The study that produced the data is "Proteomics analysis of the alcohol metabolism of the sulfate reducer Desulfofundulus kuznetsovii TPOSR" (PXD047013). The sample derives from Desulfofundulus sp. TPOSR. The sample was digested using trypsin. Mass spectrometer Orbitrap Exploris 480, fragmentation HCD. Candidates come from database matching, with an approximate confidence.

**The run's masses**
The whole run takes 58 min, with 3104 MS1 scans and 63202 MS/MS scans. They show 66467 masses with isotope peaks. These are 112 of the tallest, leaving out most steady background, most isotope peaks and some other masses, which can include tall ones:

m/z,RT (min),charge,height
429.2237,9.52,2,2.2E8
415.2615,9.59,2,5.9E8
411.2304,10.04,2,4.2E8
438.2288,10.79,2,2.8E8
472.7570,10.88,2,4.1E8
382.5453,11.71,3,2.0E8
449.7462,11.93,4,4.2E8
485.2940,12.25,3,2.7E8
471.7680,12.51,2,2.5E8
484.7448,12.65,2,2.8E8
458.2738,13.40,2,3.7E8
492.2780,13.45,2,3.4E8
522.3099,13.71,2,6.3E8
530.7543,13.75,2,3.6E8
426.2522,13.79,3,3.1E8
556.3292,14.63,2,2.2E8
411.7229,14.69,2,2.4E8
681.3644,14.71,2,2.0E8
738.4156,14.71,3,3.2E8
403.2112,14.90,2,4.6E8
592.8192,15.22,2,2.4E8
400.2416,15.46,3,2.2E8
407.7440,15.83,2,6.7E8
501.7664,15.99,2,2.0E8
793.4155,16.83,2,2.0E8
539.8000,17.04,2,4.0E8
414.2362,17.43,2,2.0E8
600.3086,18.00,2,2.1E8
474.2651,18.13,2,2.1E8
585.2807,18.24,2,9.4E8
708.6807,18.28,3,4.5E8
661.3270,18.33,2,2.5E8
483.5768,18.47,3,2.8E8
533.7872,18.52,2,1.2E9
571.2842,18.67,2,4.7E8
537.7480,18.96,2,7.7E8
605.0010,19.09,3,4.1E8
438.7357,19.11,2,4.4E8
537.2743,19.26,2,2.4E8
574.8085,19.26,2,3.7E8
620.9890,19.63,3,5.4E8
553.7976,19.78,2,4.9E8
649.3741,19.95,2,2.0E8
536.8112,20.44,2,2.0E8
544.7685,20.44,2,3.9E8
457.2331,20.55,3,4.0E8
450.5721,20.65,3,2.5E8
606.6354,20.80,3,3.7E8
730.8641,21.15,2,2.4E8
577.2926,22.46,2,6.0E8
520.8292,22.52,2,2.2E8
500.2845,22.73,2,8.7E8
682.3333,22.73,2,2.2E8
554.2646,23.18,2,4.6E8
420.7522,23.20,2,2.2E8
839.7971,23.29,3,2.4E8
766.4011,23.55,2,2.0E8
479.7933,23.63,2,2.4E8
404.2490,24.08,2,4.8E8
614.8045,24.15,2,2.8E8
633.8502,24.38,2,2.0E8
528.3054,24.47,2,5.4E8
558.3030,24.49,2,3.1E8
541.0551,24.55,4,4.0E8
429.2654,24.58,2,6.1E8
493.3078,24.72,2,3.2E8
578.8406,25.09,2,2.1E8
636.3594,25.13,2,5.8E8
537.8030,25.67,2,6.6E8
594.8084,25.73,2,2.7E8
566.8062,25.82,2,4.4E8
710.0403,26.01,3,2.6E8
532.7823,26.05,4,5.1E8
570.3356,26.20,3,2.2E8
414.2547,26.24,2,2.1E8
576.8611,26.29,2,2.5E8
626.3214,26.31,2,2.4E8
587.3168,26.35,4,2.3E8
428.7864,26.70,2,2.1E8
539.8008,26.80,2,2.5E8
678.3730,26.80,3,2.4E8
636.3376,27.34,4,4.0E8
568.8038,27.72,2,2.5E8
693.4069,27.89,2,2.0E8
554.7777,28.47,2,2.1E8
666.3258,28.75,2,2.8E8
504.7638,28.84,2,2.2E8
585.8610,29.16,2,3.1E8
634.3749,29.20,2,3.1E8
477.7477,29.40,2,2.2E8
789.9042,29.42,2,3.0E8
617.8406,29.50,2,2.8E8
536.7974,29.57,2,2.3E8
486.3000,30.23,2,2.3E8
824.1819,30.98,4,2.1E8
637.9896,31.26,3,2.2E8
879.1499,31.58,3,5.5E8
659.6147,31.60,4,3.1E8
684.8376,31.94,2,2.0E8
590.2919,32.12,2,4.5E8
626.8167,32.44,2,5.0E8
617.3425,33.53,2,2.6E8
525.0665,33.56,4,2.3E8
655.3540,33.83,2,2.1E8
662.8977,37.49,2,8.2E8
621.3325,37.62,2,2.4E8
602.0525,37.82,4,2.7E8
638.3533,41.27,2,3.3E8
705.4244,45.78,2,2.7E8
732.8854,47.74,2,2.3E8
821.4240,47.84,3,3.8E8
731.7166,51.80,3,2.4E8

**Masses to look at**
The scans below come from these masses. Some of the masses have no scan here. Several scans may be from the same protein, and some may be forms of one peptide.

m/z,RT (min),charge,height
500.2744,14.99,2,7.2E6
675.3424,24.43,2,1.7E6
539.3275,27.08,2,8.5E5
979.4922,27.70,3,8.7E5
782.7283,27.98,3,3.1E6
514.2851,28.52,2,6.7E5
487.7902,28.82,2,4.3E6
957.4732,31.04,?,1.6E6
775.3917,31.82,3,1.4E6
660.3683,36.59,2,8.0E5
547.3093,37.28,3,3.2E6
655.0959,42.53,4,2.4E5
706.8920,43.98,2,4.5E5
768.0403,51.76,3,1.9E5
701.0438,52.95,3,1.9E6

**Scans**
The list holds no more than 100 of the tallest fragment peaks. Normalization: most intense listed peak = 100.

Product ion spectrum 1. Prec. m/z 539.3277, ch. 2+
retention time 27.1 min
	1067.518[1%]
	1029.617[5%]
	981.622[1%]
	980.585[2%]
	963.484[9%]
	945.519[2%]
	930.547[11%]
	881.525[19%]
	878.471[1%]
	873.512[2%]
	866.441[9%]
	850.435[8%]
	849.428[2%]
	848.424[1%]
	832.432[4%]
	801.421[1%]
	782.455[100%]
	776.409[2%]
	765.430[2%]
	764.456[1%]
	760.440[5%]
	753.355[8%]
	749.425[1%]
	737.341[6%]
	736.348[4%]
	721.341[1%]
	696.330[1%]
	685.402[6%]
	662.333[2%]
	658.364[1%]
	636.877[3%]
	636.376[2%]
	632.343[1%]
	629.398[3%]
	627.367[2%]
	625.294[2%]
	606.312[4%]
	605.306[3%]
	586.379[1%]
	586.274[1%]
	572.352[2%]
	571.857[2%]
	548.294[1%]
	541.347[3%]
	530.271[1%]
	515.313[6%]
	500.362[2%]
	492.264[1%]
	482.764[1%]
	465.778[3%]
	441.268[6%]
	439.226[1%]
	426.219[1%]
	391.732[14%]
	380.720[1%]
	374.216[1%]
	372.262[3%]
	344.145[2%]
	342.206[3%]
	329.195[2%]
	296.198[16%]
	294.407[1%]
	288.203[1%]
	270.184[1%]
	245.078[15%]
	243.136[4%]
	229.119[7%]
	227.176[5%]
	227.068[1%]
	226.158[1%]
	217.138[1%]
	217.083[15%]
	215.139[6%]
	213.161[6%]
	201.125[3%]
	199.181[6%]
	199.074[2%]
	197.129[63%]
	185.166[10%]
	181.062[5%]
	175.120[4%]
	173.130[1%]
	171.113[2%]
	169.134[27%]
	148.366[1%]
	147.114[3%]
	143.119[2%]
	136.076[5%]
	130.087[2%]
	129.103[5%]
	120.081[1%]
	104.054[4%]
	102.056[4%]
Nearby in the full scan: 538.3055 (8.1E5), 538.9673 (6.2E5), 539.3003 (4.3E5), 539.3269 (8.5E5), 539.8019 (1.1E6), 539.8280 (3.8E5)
Sequences that fit: {"PVVPGSPGVLR": "99%"}
Source protein: Biotin carboxylase (SAMN02745219_01776, A0A1M6GLE0, Desulfofundulus thermosubterraneus)
Interpreted peaks: 175.120 [y1]; 288.203 [y2]; 541.347 [y5]; 685.402 [y7]; 782.455 [y8]; 391.732 [y8++]; 881.525 [y9]; 441.268 [y9++]; 980.585 [y10]; 197.129 [b2]; 296.198 [b3]; 765.430 [y8-NH3]; 169.134 [a2]; 185.166 [VL-CO internal]; 213.161 [VL internal]; 270.184 [GVL internal]

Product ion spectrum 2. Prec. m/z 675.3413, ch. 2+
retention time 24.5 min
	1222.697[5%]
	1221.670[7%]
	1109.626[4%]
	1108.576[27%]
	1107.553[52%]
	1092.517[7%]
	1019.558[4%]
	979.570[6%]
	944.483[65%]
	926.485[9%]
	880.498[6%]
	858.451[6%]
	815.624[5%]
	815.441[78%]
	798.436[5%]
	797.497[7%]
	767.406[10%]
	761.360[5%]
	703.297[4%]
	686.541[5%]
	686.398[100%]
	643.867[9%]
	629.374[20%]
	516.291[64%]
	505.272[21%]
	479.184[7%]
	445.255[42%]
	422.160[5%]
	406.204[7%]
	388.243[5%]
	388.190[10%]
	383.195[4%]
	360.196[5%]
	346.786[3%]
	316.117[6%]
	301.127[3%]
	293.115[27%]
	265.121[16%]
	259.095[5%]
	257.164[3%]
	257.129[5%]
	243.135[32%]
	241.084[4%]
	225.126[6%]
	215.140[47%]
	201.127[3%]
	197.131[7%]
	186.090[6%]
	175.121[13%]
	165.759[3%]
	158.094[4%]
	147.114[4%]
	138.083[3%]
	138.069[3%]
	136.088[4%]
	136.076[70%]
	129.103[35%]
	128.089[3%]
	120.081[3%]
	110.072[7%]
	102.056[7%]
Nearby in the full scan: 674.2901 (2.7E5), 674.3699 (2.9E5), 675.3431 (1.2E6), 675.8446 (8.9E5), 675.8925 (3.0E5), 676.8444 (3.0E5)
Sequences that fit: {"ELYEEGLAGGGVR": "99%"}
Source protein: SNF2 family N-terminal domain-containing protein (SAMN02745219_00717, A0A1M6CQ88, Desulfofundulus thermosubterraneus)
Interpreted peaks: 175.121 [y1]; 445.255 [y5]; 516.291 [y6]; 629.374 [y7]; 686.398 [y8]; 815.441 [y9]; 944.483 [y10]; 1107.553 [y11]; 243.135 [b2]; 406.204 [b3]; 158.094 [y1-NH3]; 257.164 [y2-NH3]; 926.485 [y10-H2O]; 225.126 [b2-H2O]; 388.190 [b3-H2O]; 703.297 [b6-H2O]; 102.056 [a1]; 215.140 [a2]; 186.090 [AGG internal]; 241.084 [EE-H2O internal]; 259.095 [EE internal]; 265.121 [YE-CO internal]; 293.115 [YE internal]; 316.117 [EEG internal]; 422.160 [YEE internal]; 479.184 [YEEG internal]; 136.076 [immonium Y]

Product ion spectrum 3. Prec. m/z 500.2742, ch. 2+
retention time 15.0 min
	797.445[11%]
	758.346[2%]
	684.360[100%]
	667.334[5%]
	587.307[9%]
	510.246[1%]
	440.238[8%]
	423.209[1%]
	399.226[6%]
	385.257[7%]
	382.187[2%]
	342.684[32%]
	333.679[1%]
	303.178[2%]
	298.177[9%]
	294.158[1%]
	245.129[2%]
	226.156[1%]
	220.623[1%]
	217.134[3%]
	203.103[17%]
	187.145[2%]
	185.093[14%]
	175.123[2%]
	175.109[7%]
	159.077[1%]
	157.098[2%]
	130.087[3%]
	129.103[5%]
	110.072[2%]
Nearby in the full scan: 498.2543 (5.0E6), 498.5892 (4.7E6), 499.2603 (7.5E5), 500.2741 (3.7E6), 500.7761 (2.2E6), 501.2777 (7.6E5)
Sequences that fit: {"TTIPFHQR": "99%"}
Source protein: Biotin carboxylase (SAMN02745219_01776, A0A1M6GLE0, Desulfofundulus thermosubterraneus)
Interpreted peaks: 303.178 [y2]; 440.238 [y3]; 587.307 [y4]; 294.158 [y4++]; 684.360 [y5]; 342.684 [y5++]; 797.445 [y6]; 399.226 [y6++]; 203.103 [b2]; 423.209 [y3-NH3]; 667.334 [y5-NH3]; 185.093 [b2-H2O]; 298.177 [b3-H2O]; 175.109 [a2]; 217.134 [PF-CO internal]; 245.129 [PF internal]; 382.187 [PFH internal]; 510.246 [PFHQ internal]; 110.072 [immonium H]

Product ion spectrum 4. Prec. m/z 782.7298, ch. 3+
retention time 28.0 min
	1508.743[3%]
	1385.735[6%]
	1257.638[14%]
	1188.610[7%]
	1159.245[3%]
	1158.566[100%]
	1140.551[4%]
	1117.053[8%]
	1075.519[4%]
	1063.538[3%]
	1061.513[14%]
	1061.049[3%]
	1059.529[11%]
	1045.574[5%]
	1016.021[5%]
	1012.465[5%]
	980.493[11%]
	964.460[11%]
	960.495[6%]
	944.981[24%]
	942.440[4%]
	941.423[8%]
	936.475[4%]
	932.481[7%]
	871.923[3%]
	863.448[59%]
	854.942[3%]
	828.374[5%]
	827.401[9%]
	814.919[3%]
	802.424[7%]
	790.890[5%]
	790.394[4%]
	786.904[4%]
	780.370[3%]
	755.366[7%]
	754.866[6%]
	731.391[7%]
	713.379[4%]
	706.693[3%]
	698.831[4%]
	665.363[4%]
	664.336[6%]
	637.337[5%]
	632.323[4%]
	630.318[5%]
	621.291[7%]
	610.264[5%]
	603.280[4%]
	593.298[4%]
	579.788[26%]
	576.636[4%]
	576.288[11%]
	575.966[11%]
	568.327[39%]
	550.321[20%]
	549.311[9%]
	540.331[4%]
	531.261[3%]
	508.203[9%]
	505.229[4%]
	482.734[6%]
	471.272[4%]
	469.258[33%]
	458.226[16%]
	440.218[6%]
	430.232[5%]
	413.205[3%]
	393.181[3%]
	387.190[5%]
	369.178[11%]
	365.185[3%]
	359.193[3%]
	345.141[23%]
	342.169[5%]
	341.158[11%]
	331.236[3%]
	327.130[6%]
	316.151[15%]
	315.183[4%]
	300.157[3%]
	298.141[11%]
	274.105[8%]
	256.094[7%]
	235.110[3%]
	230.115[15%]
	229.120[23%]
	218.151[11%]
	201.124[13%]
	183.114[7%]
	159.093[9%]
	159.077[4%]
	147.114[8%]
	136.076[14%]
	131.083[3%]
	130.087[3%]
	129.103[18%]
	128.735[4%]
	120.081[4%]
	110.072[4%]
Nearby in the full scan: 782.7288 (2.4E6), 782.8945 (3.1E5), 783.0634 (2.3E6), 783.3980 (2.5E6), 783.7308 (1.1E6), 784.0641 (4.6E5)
Sequences that fit: {"LDSAAYPGWKVPPHYDSMIAK": "99%"}
Source protein: Biotin carboxylase (SAMN02745219_01776, A0A1M6GLE0, Desulfofundulus thermosubterraneus)
Interpreted peaks: 147.114 [y1]; 218.151 [y2]; 331.236 [y3]; 549.311 [y5]; 664.336 [y6]; 827.401 [y7]; 964.460 [y8]; 482.734 [y8++]; 1061.513 [y9]; 531.261 [y9++]; 1158.566 [y10]; 579.788 [y10++]; 1257.638 [y11]; 1385.735 [y12]; 814.919 [y14++]; 863.448 [y15++]; 944.981 [y16++]; 980.493 [y17++]; 1016.021 [y18++]; 1059.529 [y19++]; 706.693 [y19+++]; 1117.053 [y20++]; 229.120 [b2]; 316.151 [b3]; 387.190 [b4]; 458.226 [b5]; 621.291 [b6]; 1188.610 [b11]; 129.103 [y1-H2O]; 130.087 [y1-NH3]; 1140.551 [y10-H2O]; 936.475 [y16-NH3++]; 298.141 [b3-H2O]; 369.178 [b4-H2O]; 440.218 [b5-H2O]; 603.280 [b6-H2O]; 201.124 [a2]; 359.193 [a4]; 430.232 [a5]; 593.298 [a6]; 131.083 [SA-CO internal]; 159.077 [SA internal]; 230.115 [SAA internal]; 235.110 [AY internal]; 256.094 [DSA-H2O internal]; 274.105 [DSA internal]; 315.183 [WK internal]; 345.141 [DSAA internal]; 393.181 [SAAY internal]; 469.258 [PGWK internal]; 471.272 [GWKV internal]; 568.327 [PGWKV internal]; 610.264 [PPHYD internal]; 110.072 [immonium H]; 136.076 [immonium Y]; 159.093 [immonium W]

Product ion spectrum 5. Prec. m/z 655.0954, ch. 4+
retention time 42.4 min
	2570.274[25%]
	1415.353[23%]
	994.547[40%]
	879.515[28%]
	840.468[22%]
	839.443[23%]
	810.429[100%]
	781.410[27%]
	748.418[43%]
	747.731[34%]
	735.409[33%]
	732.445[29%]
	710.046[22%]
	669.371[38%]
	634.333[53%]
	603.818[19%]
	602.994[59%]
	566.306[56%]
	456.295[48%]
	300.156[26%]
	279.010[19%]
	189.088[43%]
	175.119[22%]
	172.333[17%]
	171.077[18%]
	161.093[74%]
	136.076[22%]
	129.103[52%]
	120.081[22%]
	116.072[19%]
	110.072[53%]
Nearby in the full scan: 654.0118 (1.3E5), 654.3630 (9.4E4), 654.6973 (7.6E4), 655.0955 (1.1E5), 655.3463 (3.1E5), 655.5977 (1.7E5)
Sequences that fit: {"TSSTLIDGRPVDMLHDFYIPALR": "99%"}
Source protein: SNF2 family N-terminal domain-containing protein (SAMN02745219_00717, A0A1M6CQ88, Desulfofundulus thermosubterraneus)
Interpreted peaks: 175.119 [y1]; 456.295 [y4]; 732.445 [y6]; 879.515 [y7]; 994.547 [y8]; 566.306 [y9++]; 710.046 [y18+++]; 747.731 [y19+++]; 781.410 [y20+++]; 810.429 [y21+++]; 839.443 [y22+++]; 189.088 [b2]; 171.077 [b2-H2O]; 161.093 [a2]; 110.072 [immonium H]; 120.081 [immonium F]; 136.076 [immonium Y]

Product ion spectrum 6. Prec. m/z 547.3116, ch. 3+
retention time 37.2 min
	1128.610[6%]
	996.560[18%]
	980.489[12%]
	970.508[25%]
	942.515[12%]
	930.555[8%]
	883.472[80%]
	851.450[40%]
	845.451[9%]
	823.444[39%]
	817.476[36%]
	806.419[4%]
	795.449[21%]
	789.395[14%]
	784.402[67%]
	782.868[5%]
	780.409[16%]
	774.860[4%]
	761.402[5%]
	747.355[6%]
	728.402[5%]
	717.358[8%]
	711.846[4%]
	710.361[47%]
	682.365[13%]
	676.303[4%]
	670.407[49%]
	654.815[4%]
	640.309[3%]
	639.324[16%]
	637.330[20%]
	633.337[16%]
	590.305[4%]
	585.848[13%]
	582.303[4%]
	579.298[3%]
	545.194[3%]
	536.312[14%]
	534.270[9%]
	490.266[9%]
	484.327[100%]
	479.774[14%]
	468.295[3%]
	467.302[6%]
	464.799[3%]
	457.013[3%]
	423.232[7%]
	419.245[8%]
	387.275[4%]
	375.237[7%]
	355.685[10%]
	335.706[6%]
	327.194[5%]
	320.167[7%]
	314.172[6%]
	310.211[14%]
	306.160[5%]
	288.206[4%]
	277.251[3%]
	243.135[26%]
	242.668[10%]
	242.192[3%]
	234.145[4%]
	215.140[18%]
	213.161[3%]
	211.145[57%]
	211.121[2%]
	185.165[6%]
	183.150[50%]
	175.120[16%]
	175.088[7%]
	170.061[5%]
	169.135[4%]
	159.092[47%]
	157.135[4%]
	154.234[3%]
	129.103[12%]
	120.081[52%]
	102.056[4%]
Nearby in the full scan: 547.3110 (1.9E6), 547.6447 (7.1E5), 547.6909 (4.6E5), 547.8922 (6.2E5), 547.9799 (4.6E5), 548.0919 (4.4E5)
Sequences that fit: {"ARPAGEGALFWPVLR": "99%"}
Source protein: SNF2 family N-terminal domain-containing protein (SAMN02745219_00717, A0A1M6CQ88, Desulfofundulus thermosubterraneus)
Interpreted peaks: 175.120 [y1]; 288.206 [y2]; 387.275 [y3]; 484.327 [y4]; 242.668 [y4++]; 670.407 [y5]; 335.706 [y5++]; 817.476 [y6]; 930.555 [y7]; 582.303 [b6]; 639.324 [b7]; 320.167 [b7++]; 710.361 [b8]; 355.685 [b8++]; 823.444 [b9]; 970.508 [b10]; 467.302 [y4-NH3]; 327.194 [y5-NH3++]; 211.121 [b2-NH3]; 806.419 [b9-NH3]; 682.365 [a8]; 795.449 [a9]; 942.515 [a10]; 185.165 [VL-CO internal]; 213.161 [VL internal]; 102.056 [immonium E]; 120.081 [immonium F]; 159.092 [immonium W]

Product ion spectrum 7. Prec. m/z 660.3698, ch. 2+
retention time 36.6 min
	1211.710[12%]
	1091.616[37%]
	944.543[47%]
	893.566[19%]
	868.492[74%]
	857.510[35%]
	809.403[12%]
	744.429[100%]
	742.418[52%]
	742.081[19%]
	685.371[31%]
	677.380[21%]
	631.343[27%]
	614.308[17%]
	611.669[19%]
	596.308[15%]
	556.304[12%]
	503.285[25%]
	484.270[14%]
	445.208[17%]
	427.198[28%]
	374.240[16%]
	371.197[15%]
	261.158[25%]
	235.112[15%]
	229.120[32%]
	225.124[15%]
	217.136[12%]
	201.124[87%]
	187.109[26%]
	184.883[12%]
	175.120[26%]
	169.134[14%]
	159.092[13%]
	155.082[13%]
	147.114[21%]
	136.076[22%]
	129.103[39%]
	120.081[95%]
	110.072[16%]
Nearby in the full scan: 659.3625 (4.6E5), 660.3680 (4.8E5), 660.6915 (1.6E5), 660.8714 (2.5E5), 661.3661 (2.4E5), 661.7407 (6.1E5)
Sequences that fit: {"EVFSIIQEINK": "99%"}
Source protein: Amino acid/amide ABC transporter ATP-binding protein 2, HAAT family (TC 3.A.1.4.-) (SAMN02745219_00108, A0A1M6ADK9, Desulfofundulus thermosubterraneus)
Interpreted peaks: 147.114 [y1]; 261.158 [y2]; 374.240 [y3]; 503.285 [y4]; 631.343 [y5]; 744.429 [y6]; 857.510 [y7]; 944.543 [y8]; 1091.616 [y9]; 229.120 [b2]; 129.103 [y1-H2O]; 614.308 [y5-NH3]; 445.208 [b4-H2O]; 201.124 [a2]; 371.197 [IQE internal]; 120.081 [immonium F]

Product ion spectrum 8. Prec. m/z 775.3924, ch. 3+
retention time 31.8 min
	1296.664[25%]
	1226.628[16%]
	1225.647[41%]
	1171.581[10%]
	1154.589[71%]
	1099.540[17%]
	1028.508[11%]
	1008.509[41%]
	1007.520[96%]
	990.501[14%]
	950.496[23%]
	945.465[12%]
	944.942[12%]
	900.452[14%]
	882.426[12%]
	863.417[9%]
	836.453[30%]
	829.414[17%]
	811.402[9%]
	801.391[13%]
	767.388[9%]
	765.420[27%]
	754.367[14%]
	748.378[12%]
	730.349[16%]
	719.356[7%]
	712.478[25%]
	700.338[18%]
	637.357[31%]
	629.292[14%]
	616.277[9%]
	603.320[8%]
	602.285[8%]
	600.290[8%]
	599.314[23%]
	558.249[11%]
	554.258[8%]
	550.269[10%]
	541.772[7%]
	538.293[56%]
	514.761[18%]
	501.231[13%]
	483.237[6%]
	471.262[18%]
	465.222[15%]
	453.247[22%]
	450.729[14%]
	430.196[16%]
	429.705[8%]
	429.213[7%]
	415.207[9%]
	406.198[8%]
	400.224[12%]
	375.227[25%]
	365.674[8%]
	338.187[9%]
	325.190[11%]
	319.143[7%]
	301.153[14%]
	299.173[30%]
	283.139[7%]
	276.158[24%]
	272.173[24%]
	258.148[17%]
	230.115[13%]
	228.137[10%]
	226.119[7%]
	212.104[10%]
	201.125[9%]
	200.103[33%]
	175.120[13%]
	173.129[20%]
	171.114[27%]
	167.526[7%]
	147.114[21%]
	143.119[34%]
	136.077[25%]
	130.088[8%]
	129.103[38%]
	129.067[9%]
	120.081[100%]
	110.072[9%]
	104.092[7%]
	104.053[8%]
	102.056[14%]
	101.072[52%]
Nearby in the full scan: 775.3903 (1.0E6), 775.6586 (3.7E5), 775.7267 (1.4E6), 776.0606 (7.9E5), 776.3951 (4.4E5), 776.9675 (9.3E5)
Sequences that fit: {"AVQTAQTEAQAAFGNAQVYVEK": "99%"}
Source protein: Biotin carboxylase (SAMN02745219_01776, A0A1M6GLE0, Desulfofundulus thermosubterraneus)
Interpreted peaks: 147.114 [y1]; 276.158 [y2]; 375.227 [y3]; 538.293 [y4]; 637.357 [y5]; 765.420 [y6]; 836.453 [y7]; 950.496 [y8]; 1007.520 [y9]; 1154.589 [y10]; 1225.647 [y11]; 1296.664 [y12]; 748.378 [y14++]; 863.417 [y16++]; 171.114 [b2]; 299.173 [b3]; 400.224 [b4]; 471.262 [b5]; 599.314 [b6]; 829.414 [b8]; 900.452 [b9]; 1028.508 [b10]; 1099.540 [b11]; 129.103 [y1-H2O]; 130.088 [y1-NH3]; 258.148 [y2-H2O]; 990.501 [y9-NH3]; 453.247 [b5-H2O]; 811.402 [b8-H2O]; 882.426 [b9-H2O]; 143.119 [a2]; 200.103 [AQ internal]; 212.104 [QT-H2O internal]; 228.137 [VQ internal]; 230.115 [QT internal]; 283.139 [QTA-H2O internal]; 301.153 [QTA internal]; 319.143 [FGN internal]; 429.213 [QTAQ internal]; 430.196 [AQTE internal]; 101.072 [immonium Q]; 102.056 [immonium E]; 120.081 [immonium F]; 136.077 [immonium Y]

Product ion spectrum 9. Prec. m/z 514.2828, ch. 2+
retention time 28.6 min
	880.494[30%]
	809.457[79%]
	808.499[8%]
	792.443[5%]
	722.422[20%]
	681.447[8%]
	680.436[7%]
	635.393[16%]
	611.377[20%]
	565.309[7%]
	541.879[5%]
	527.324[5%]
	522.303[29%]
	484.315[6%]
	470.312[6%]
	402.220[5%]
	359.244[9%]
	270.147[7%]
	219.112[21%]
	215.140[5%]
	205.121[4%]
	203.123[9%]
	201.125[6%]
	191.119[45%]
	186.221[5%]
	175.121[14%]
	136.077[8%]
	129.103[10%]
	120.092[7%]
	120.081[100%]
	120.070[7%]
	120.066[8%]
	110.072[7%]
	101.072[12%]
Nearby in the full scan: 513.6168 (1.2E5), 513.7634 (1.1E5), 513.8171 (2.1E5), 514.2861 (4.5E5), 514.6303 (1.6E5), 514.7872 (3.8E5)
Sequences that fit: {"FASSLYALR": "99%"}
Source protein: SNF2 family N-terminal domain-containing protein (SAMN02745219_00717, A0A1M6CQ88, Desulfofundulus thermosubterraneus)
Interpreted peaks: 175.121 [y1]; 359.244 [y3]; 522.303 [y4]; 635.393 [y5]; 722.422 [y6]; 809.457 [y7]; 880.494 [y8]; 219.112 [b2]; 792.443 [y7-NH3]; 191.119 [a2]; 201.125 [SL internal]; 120.081 [immonium F]; 136.077 [immonium Y]

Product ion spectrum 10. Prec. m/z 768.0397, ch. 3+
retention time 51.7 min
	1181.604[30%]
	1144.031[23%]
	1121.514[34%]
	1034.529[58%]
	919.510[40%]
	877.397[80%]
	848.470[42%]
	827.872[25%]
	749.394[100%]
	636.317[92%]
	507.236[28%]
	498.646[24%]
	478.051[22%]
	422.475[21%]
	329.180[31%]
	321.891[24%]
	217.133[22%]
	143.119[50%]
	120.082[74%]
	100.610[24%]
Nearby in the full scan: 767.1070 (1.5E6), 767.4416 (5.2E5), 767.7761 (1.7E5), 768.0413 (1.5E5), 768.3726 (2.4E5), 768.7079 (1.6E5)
Sequences that fit: {"VHFASYGDPFFDAVLEQFGR": "90%"}
Source protein: SNF2 family N-terminal domain-containing protein (SAMN02745219_00717, A0A1M6CQ88, Desulfofundulus thermosubterraneus)
Interpreted peaks: 636.317 [y5]; 749.394 [y6]; 848.470 [y7]; 919.510 [y8]; 1034.529 [y9]; 1181.604 [y10]; 877.397 [b8]; 1121.514 [b10]; 120.082 [immonium F]

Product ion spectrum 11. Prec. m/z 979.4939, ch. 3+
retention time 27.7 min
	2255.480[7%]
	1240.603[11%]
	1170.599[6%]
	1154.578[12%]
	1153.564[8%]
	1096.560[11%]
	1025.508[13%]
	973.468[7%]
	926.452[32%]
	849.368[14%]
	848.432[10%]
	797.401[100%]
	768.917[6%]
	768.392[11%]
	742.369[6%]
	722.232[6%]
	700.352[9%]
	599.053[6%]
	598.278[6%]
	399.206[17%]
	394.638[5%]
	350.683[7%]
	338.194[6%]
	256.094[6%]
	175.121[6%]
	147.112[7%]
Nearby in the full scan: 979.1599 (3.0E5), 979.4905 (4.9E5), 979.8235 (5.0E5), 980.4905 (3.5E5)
Sequences that fit: {"IAEGIDRPVEIN[+0.9840]GTSAASGAVEPPPAMER selected as M+1": "90%"}
Source protein: SNF2 family N-terminal domain-containing protein (SAMN02745219_00717, A0A1M6CQ88, Desulfofundulus thermosubterraneus)
Interpreted peaks: 175.121 [y1]; 700.352 [y6]; 350.683 [y6++]; 797.401 [y7]; 399.206 [y7++]; 926.452 [y8]; 1025.508 [y9]; 1096.560 [y10]; 1153.564 [y11]; 1240.603 [y12]; 848.432 [b17++]; 768.392 [b15-H2O++]; 973.468 [precursor-NH3+++]; 1154.578 [y11 isotope]

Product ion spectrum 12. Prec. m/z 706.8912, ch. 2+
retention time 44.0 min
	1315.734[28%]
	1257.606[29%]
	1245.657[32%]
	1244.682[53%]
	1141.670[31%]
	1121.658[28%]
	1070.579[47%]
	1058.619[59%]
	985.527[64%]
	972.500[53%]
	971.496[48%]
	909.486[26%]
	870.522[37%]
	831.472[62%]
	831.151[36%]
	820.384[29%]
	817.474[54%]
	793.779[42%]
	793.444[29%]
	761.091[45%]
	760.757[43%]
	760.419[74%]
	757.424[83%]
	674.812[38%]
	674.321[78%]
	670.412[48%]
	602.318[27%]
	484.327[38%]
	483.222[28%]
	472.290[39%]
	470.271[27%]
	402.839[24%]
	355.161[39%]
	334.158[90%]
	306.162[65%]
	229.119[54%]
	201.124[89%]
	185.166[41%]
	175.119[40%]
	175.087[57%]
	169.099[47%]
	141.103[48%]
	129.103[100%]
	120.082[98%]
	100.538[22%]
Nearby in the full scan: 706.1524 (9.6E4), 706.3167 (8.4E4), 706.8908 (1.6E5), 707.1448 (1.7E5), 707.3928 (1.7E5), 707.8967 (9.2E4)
Relative to scan 6, this peptide measures about 227.15 Da lighter. Recurring here: that scan's y1, y4, y5 and y6. Moved by the same mass: that scan's b6 to 355.161 (b4 here), b8 to 483.222 (b6 here).
Sequences that fit: {"PAGEGALFWPVLR": "99%"}
Source protein: SNF2 family N-terminal domain-containing protein (SAMN02745219_00717, A0A1M6CQ88, Desulfofundulus thermosubterraneus)
Interpreted peaks: 175.119 [y1]; 484.327 [y4]; 670.412 [y5]; 817.474 [y6]; 1058.619 [y9]; 1244.682 [y11]; 1315.734 [y12]; 169.099 [b2]; 355.161 [b4]; 483.222 [b6]; 141.103 [a2]; 120.082 [immonium F]

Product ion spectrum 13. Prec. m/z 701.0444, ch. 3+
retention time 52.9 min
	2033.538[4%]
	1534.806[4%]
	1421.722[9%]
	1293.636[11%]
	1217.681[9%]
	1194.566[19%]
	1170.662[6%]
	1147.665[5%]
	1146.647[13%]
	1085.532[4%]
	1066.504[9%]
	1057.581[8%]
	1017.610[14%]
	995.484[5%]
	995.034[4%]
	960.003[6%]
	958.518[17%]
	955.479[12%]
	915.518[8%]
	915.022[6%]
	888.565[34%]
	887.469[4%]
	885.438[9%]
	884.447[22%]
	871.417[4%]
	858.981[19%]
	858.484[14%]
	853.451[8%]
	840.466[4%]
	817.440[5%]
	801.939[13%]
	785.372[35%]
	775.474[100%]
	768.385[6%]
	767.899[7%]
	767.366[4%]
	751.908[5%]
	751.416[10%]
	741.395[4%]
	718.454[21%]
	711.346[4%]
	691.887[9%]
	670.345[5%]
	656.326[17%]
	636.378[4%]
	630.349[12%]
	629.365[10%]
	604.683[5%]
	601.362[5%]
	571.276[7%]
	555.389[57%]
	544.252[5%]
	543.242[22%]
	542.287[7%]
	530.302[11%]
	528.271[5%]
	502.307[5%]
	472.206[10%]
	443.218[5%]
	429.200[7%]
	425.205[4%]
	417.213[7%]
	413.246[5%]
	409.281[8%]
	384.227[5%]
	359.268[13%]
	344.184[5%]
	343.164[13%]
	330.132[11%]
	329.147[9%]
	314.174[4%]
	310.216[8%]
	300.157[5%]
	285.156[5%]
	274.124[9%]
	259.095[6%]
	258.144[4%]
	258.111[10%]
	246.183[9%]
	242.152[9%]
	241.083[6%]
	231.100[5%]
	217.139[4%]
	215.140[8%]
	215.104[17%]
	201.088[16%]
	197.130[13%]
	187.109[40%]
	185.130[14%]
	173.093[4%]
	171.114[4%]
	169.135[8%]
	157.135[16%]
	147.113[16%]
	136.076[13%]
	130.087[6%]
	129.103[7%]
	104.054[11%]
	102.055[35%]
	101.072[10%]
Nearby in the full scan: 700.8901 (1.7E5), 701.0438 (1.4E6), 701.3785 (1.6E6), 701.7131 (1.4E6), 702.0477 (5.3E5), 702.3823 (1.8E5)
Sequences that fit: {"DVQEALEVAEEIGYPVLVK": "99%"}
Source protein: Biotin carboxylase (SAMN02745219_01776, A0A1M6GLE0, Desulfofundulus thermosubterraneus)
Interpreted peaks: 147.113 [y1]; 246.183 [y2]; 359.268 [y3]; 555.389 [y5]; 718.454 [y6]; 775.474 [y7]; 888.565 [y8]; 1017.610 [y9]; 1146.647 [y10]; 1217.681 [y11]; 215.104 [b2]; 343.164 [b3]; 472.206 [b4]; 543.242 [b5]; 656.326 [b6]; 785.372 [b7]; 884.447 [b8]; 955.479 [b9]; 129.103 [y1-H2O]; 130.087 [y1-NH3]; 767.366 [b7-H2O]; 1066.504 [b10-H2O]; 187.109 [a2]; 169.135 [PV-CO internal]; 171.114 [VA internal]; 173.093 [EA-CO internal]; 197.130 [PV internal]; 201.088 [EA internal]; 231.100 [EE-CO internal]; 241.083 [EE-H2O internal]; 258.111 [QE internal]; 259.095 [EE internal]; 300.157 [EVA internal]; 310.216 [PVL internal]; 314.174 [EAL internal]; 329.147 [QEA internal]; 330.132 [AEE internal]; 409.281 [PVLV internal]; 417.213 [GYPV internal]; 429.200 [EVAE internal]; 443.218 [EALE internal]; 101.072 [immonium Q]; 102.055 [immonium E]; 136.076 [immonium Y]
Likely co-fragmented peptide: LAGGVAVIQVGAATETEMKEK, charge 3, m/z 701.38; its peaks: 185.130 [b2]; 242.152 [b3]; 995.484 [y8]; 1194.566 [y11]; 1293.636 [y12]

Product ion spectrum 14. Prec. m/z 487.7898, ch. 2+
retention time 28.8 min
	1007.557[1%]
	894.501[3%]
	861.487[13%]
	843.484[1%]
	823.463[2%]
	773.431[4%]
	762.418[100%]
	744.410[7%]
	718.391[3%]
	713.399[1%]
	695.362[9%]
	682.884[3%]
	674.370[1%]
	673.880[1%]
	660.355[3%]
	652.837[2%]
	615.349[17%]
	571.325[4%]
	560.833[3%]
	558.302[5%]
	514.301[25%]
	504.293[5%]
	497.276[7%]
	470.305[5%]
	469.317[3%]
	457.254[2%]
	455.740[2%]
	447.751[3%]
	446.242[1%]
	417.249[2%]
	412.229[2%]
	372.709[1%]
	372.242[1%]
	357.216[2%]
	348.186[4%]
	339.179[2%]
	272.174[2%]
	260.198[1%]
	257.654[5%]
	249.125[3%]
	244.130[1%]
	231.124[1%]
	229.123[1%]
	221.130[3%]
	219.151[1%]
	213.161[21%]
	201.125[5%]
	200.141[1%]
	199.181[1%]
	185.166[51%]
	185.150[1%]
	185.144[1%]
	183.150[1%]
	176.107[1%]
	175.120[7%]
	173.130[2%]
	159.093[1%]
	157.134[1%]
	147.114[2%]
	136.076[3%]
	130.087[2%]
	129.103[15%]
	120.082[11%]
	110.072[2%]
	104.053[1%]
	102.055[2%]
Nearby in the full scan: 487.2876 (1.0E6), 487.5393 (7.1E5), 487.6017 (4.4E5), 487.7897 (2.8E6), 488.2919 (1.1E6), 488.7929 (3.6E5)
Sequences that fit: {"IVFTPLER": "99%"}
Source protein: SNF2 family N-terminal domain-containing protein (SAMN02745219_00717, A0A1M6CQ88, Desulfofundulus thermosubterraneus)
Interpreted peaks: 175.120 [y1]; 417.249 [y3]; 514.301 [y4]; 257.654 [y4++]; 615.349 [y5]; 762.418 [y6]; 861.487 [y7]; 213.161 [b2]; 497.276 [y4-NH3]; 744.410 [y6-H2O]; 372.709 [y6-H2O++]; 843.484 [y7-H2O]; 185.166 [a2]; 221.130 [FT-CO internal]; 249.125 [FT internal]; 102.055 [immonium E]; 120.082 [immonium F]
Likely co-fragmented peptide: IKDILNELLAKHTGQPR, charge 4, m/z 487.29; its peaks: 272.174 [y2]; 357.216 [b3]; 457.254 [y4]; 558.302 [y5]; 695.362 [y6]; 823.463 [y7]; 894.501 [y8]

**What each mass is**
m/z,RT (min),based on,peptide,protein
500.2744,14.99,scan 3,TTIPFHQR,Biotin carboxylase (A0A1M6GLE0)
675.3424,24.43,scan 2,ELYEEGLAGGGVR,SNF2 family N-terminal domain-containing protein (A0A1M6CQ88)
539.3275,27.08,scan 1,PVVPGSPGVLR,Biotin carboxylase (A0A1M6GLE0)
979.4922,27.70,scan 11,IAEGIDRPVEIN[+0.9840]GTSAASGAVEPPPAMER selected as M+1,SNF2 family N-terminal domain-containing protein (A0A1M6CQ88)
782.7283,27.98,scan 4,LDSAAYPGWKVPPHYDSMIAK,Biotin carboxylase (A0A1M6GLE0)
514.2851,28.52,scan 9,FASSLYALR,SNF2 family N-terminal domain-containing protein (A0A1M6CQ88)
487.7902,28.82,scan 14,IVFTPLER,SNF2 family N-terminal domain-containing protein (A0A1M6CQ88)
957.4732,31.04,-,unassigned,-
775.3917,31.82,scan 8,AVQTAQTEAQAAFGNAQVYVEK,Biotin carboxylase (A0A1M6GLE0)
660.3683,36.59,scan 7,EVFSIIQEINK,"Amino acid/amide ABC transporter ATP-binding protein 2, HAAT family (TC 3.A.1.4.-) (A0A1M6ADK9)"
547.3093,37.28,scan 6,ARPAGEGALFWPVLR,SNF2 family N-terminal domain-containing protein (A0A1M6CQ88)
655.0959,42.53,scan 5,TSSTLIDGRPVDMLHDFYIPALR,SNF2 family N-terminal domain-containing protein (A0A1M6CQ88)
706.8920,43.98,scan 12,PAGEGALFWPVLR,SNF2 family N-terminal domain-containing protein (A0A1M6CQ88)
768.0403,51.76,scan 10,VHFASYGDPFFDAVLEQFGR,SNF2 family N-terminal domain-containing protein (A0A1M6CQ88)
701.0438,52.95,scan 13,DVQEALEVAEEIGYPVLVK,Biotin carboxylase (A0A1M6GLE0)

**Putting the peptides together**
- Scans 1, 3, 4, 8 and 13: 5 peptides of Biotin carboxylase (SAMN02745219_01776, A0A1M6GLE0, Desulfofundulus thermosubterraneus). These scans cover residues 129-158, 180-201, 368-388 and 417-424 of its 448 residues.
- Scans 2, 5, 6, 9, 10, 11, 12 and 14: 8 peptides of SNF2 family N-terminal domain-containing protein (SAMN02745219_00717, A0A1M6CQ88, Desulfofundulus thermosubterraneus). These scans cover residues 24-46, 248-276, 628-635, 675-683, 1050-1082 and 1196-1210 of its 1303 residues.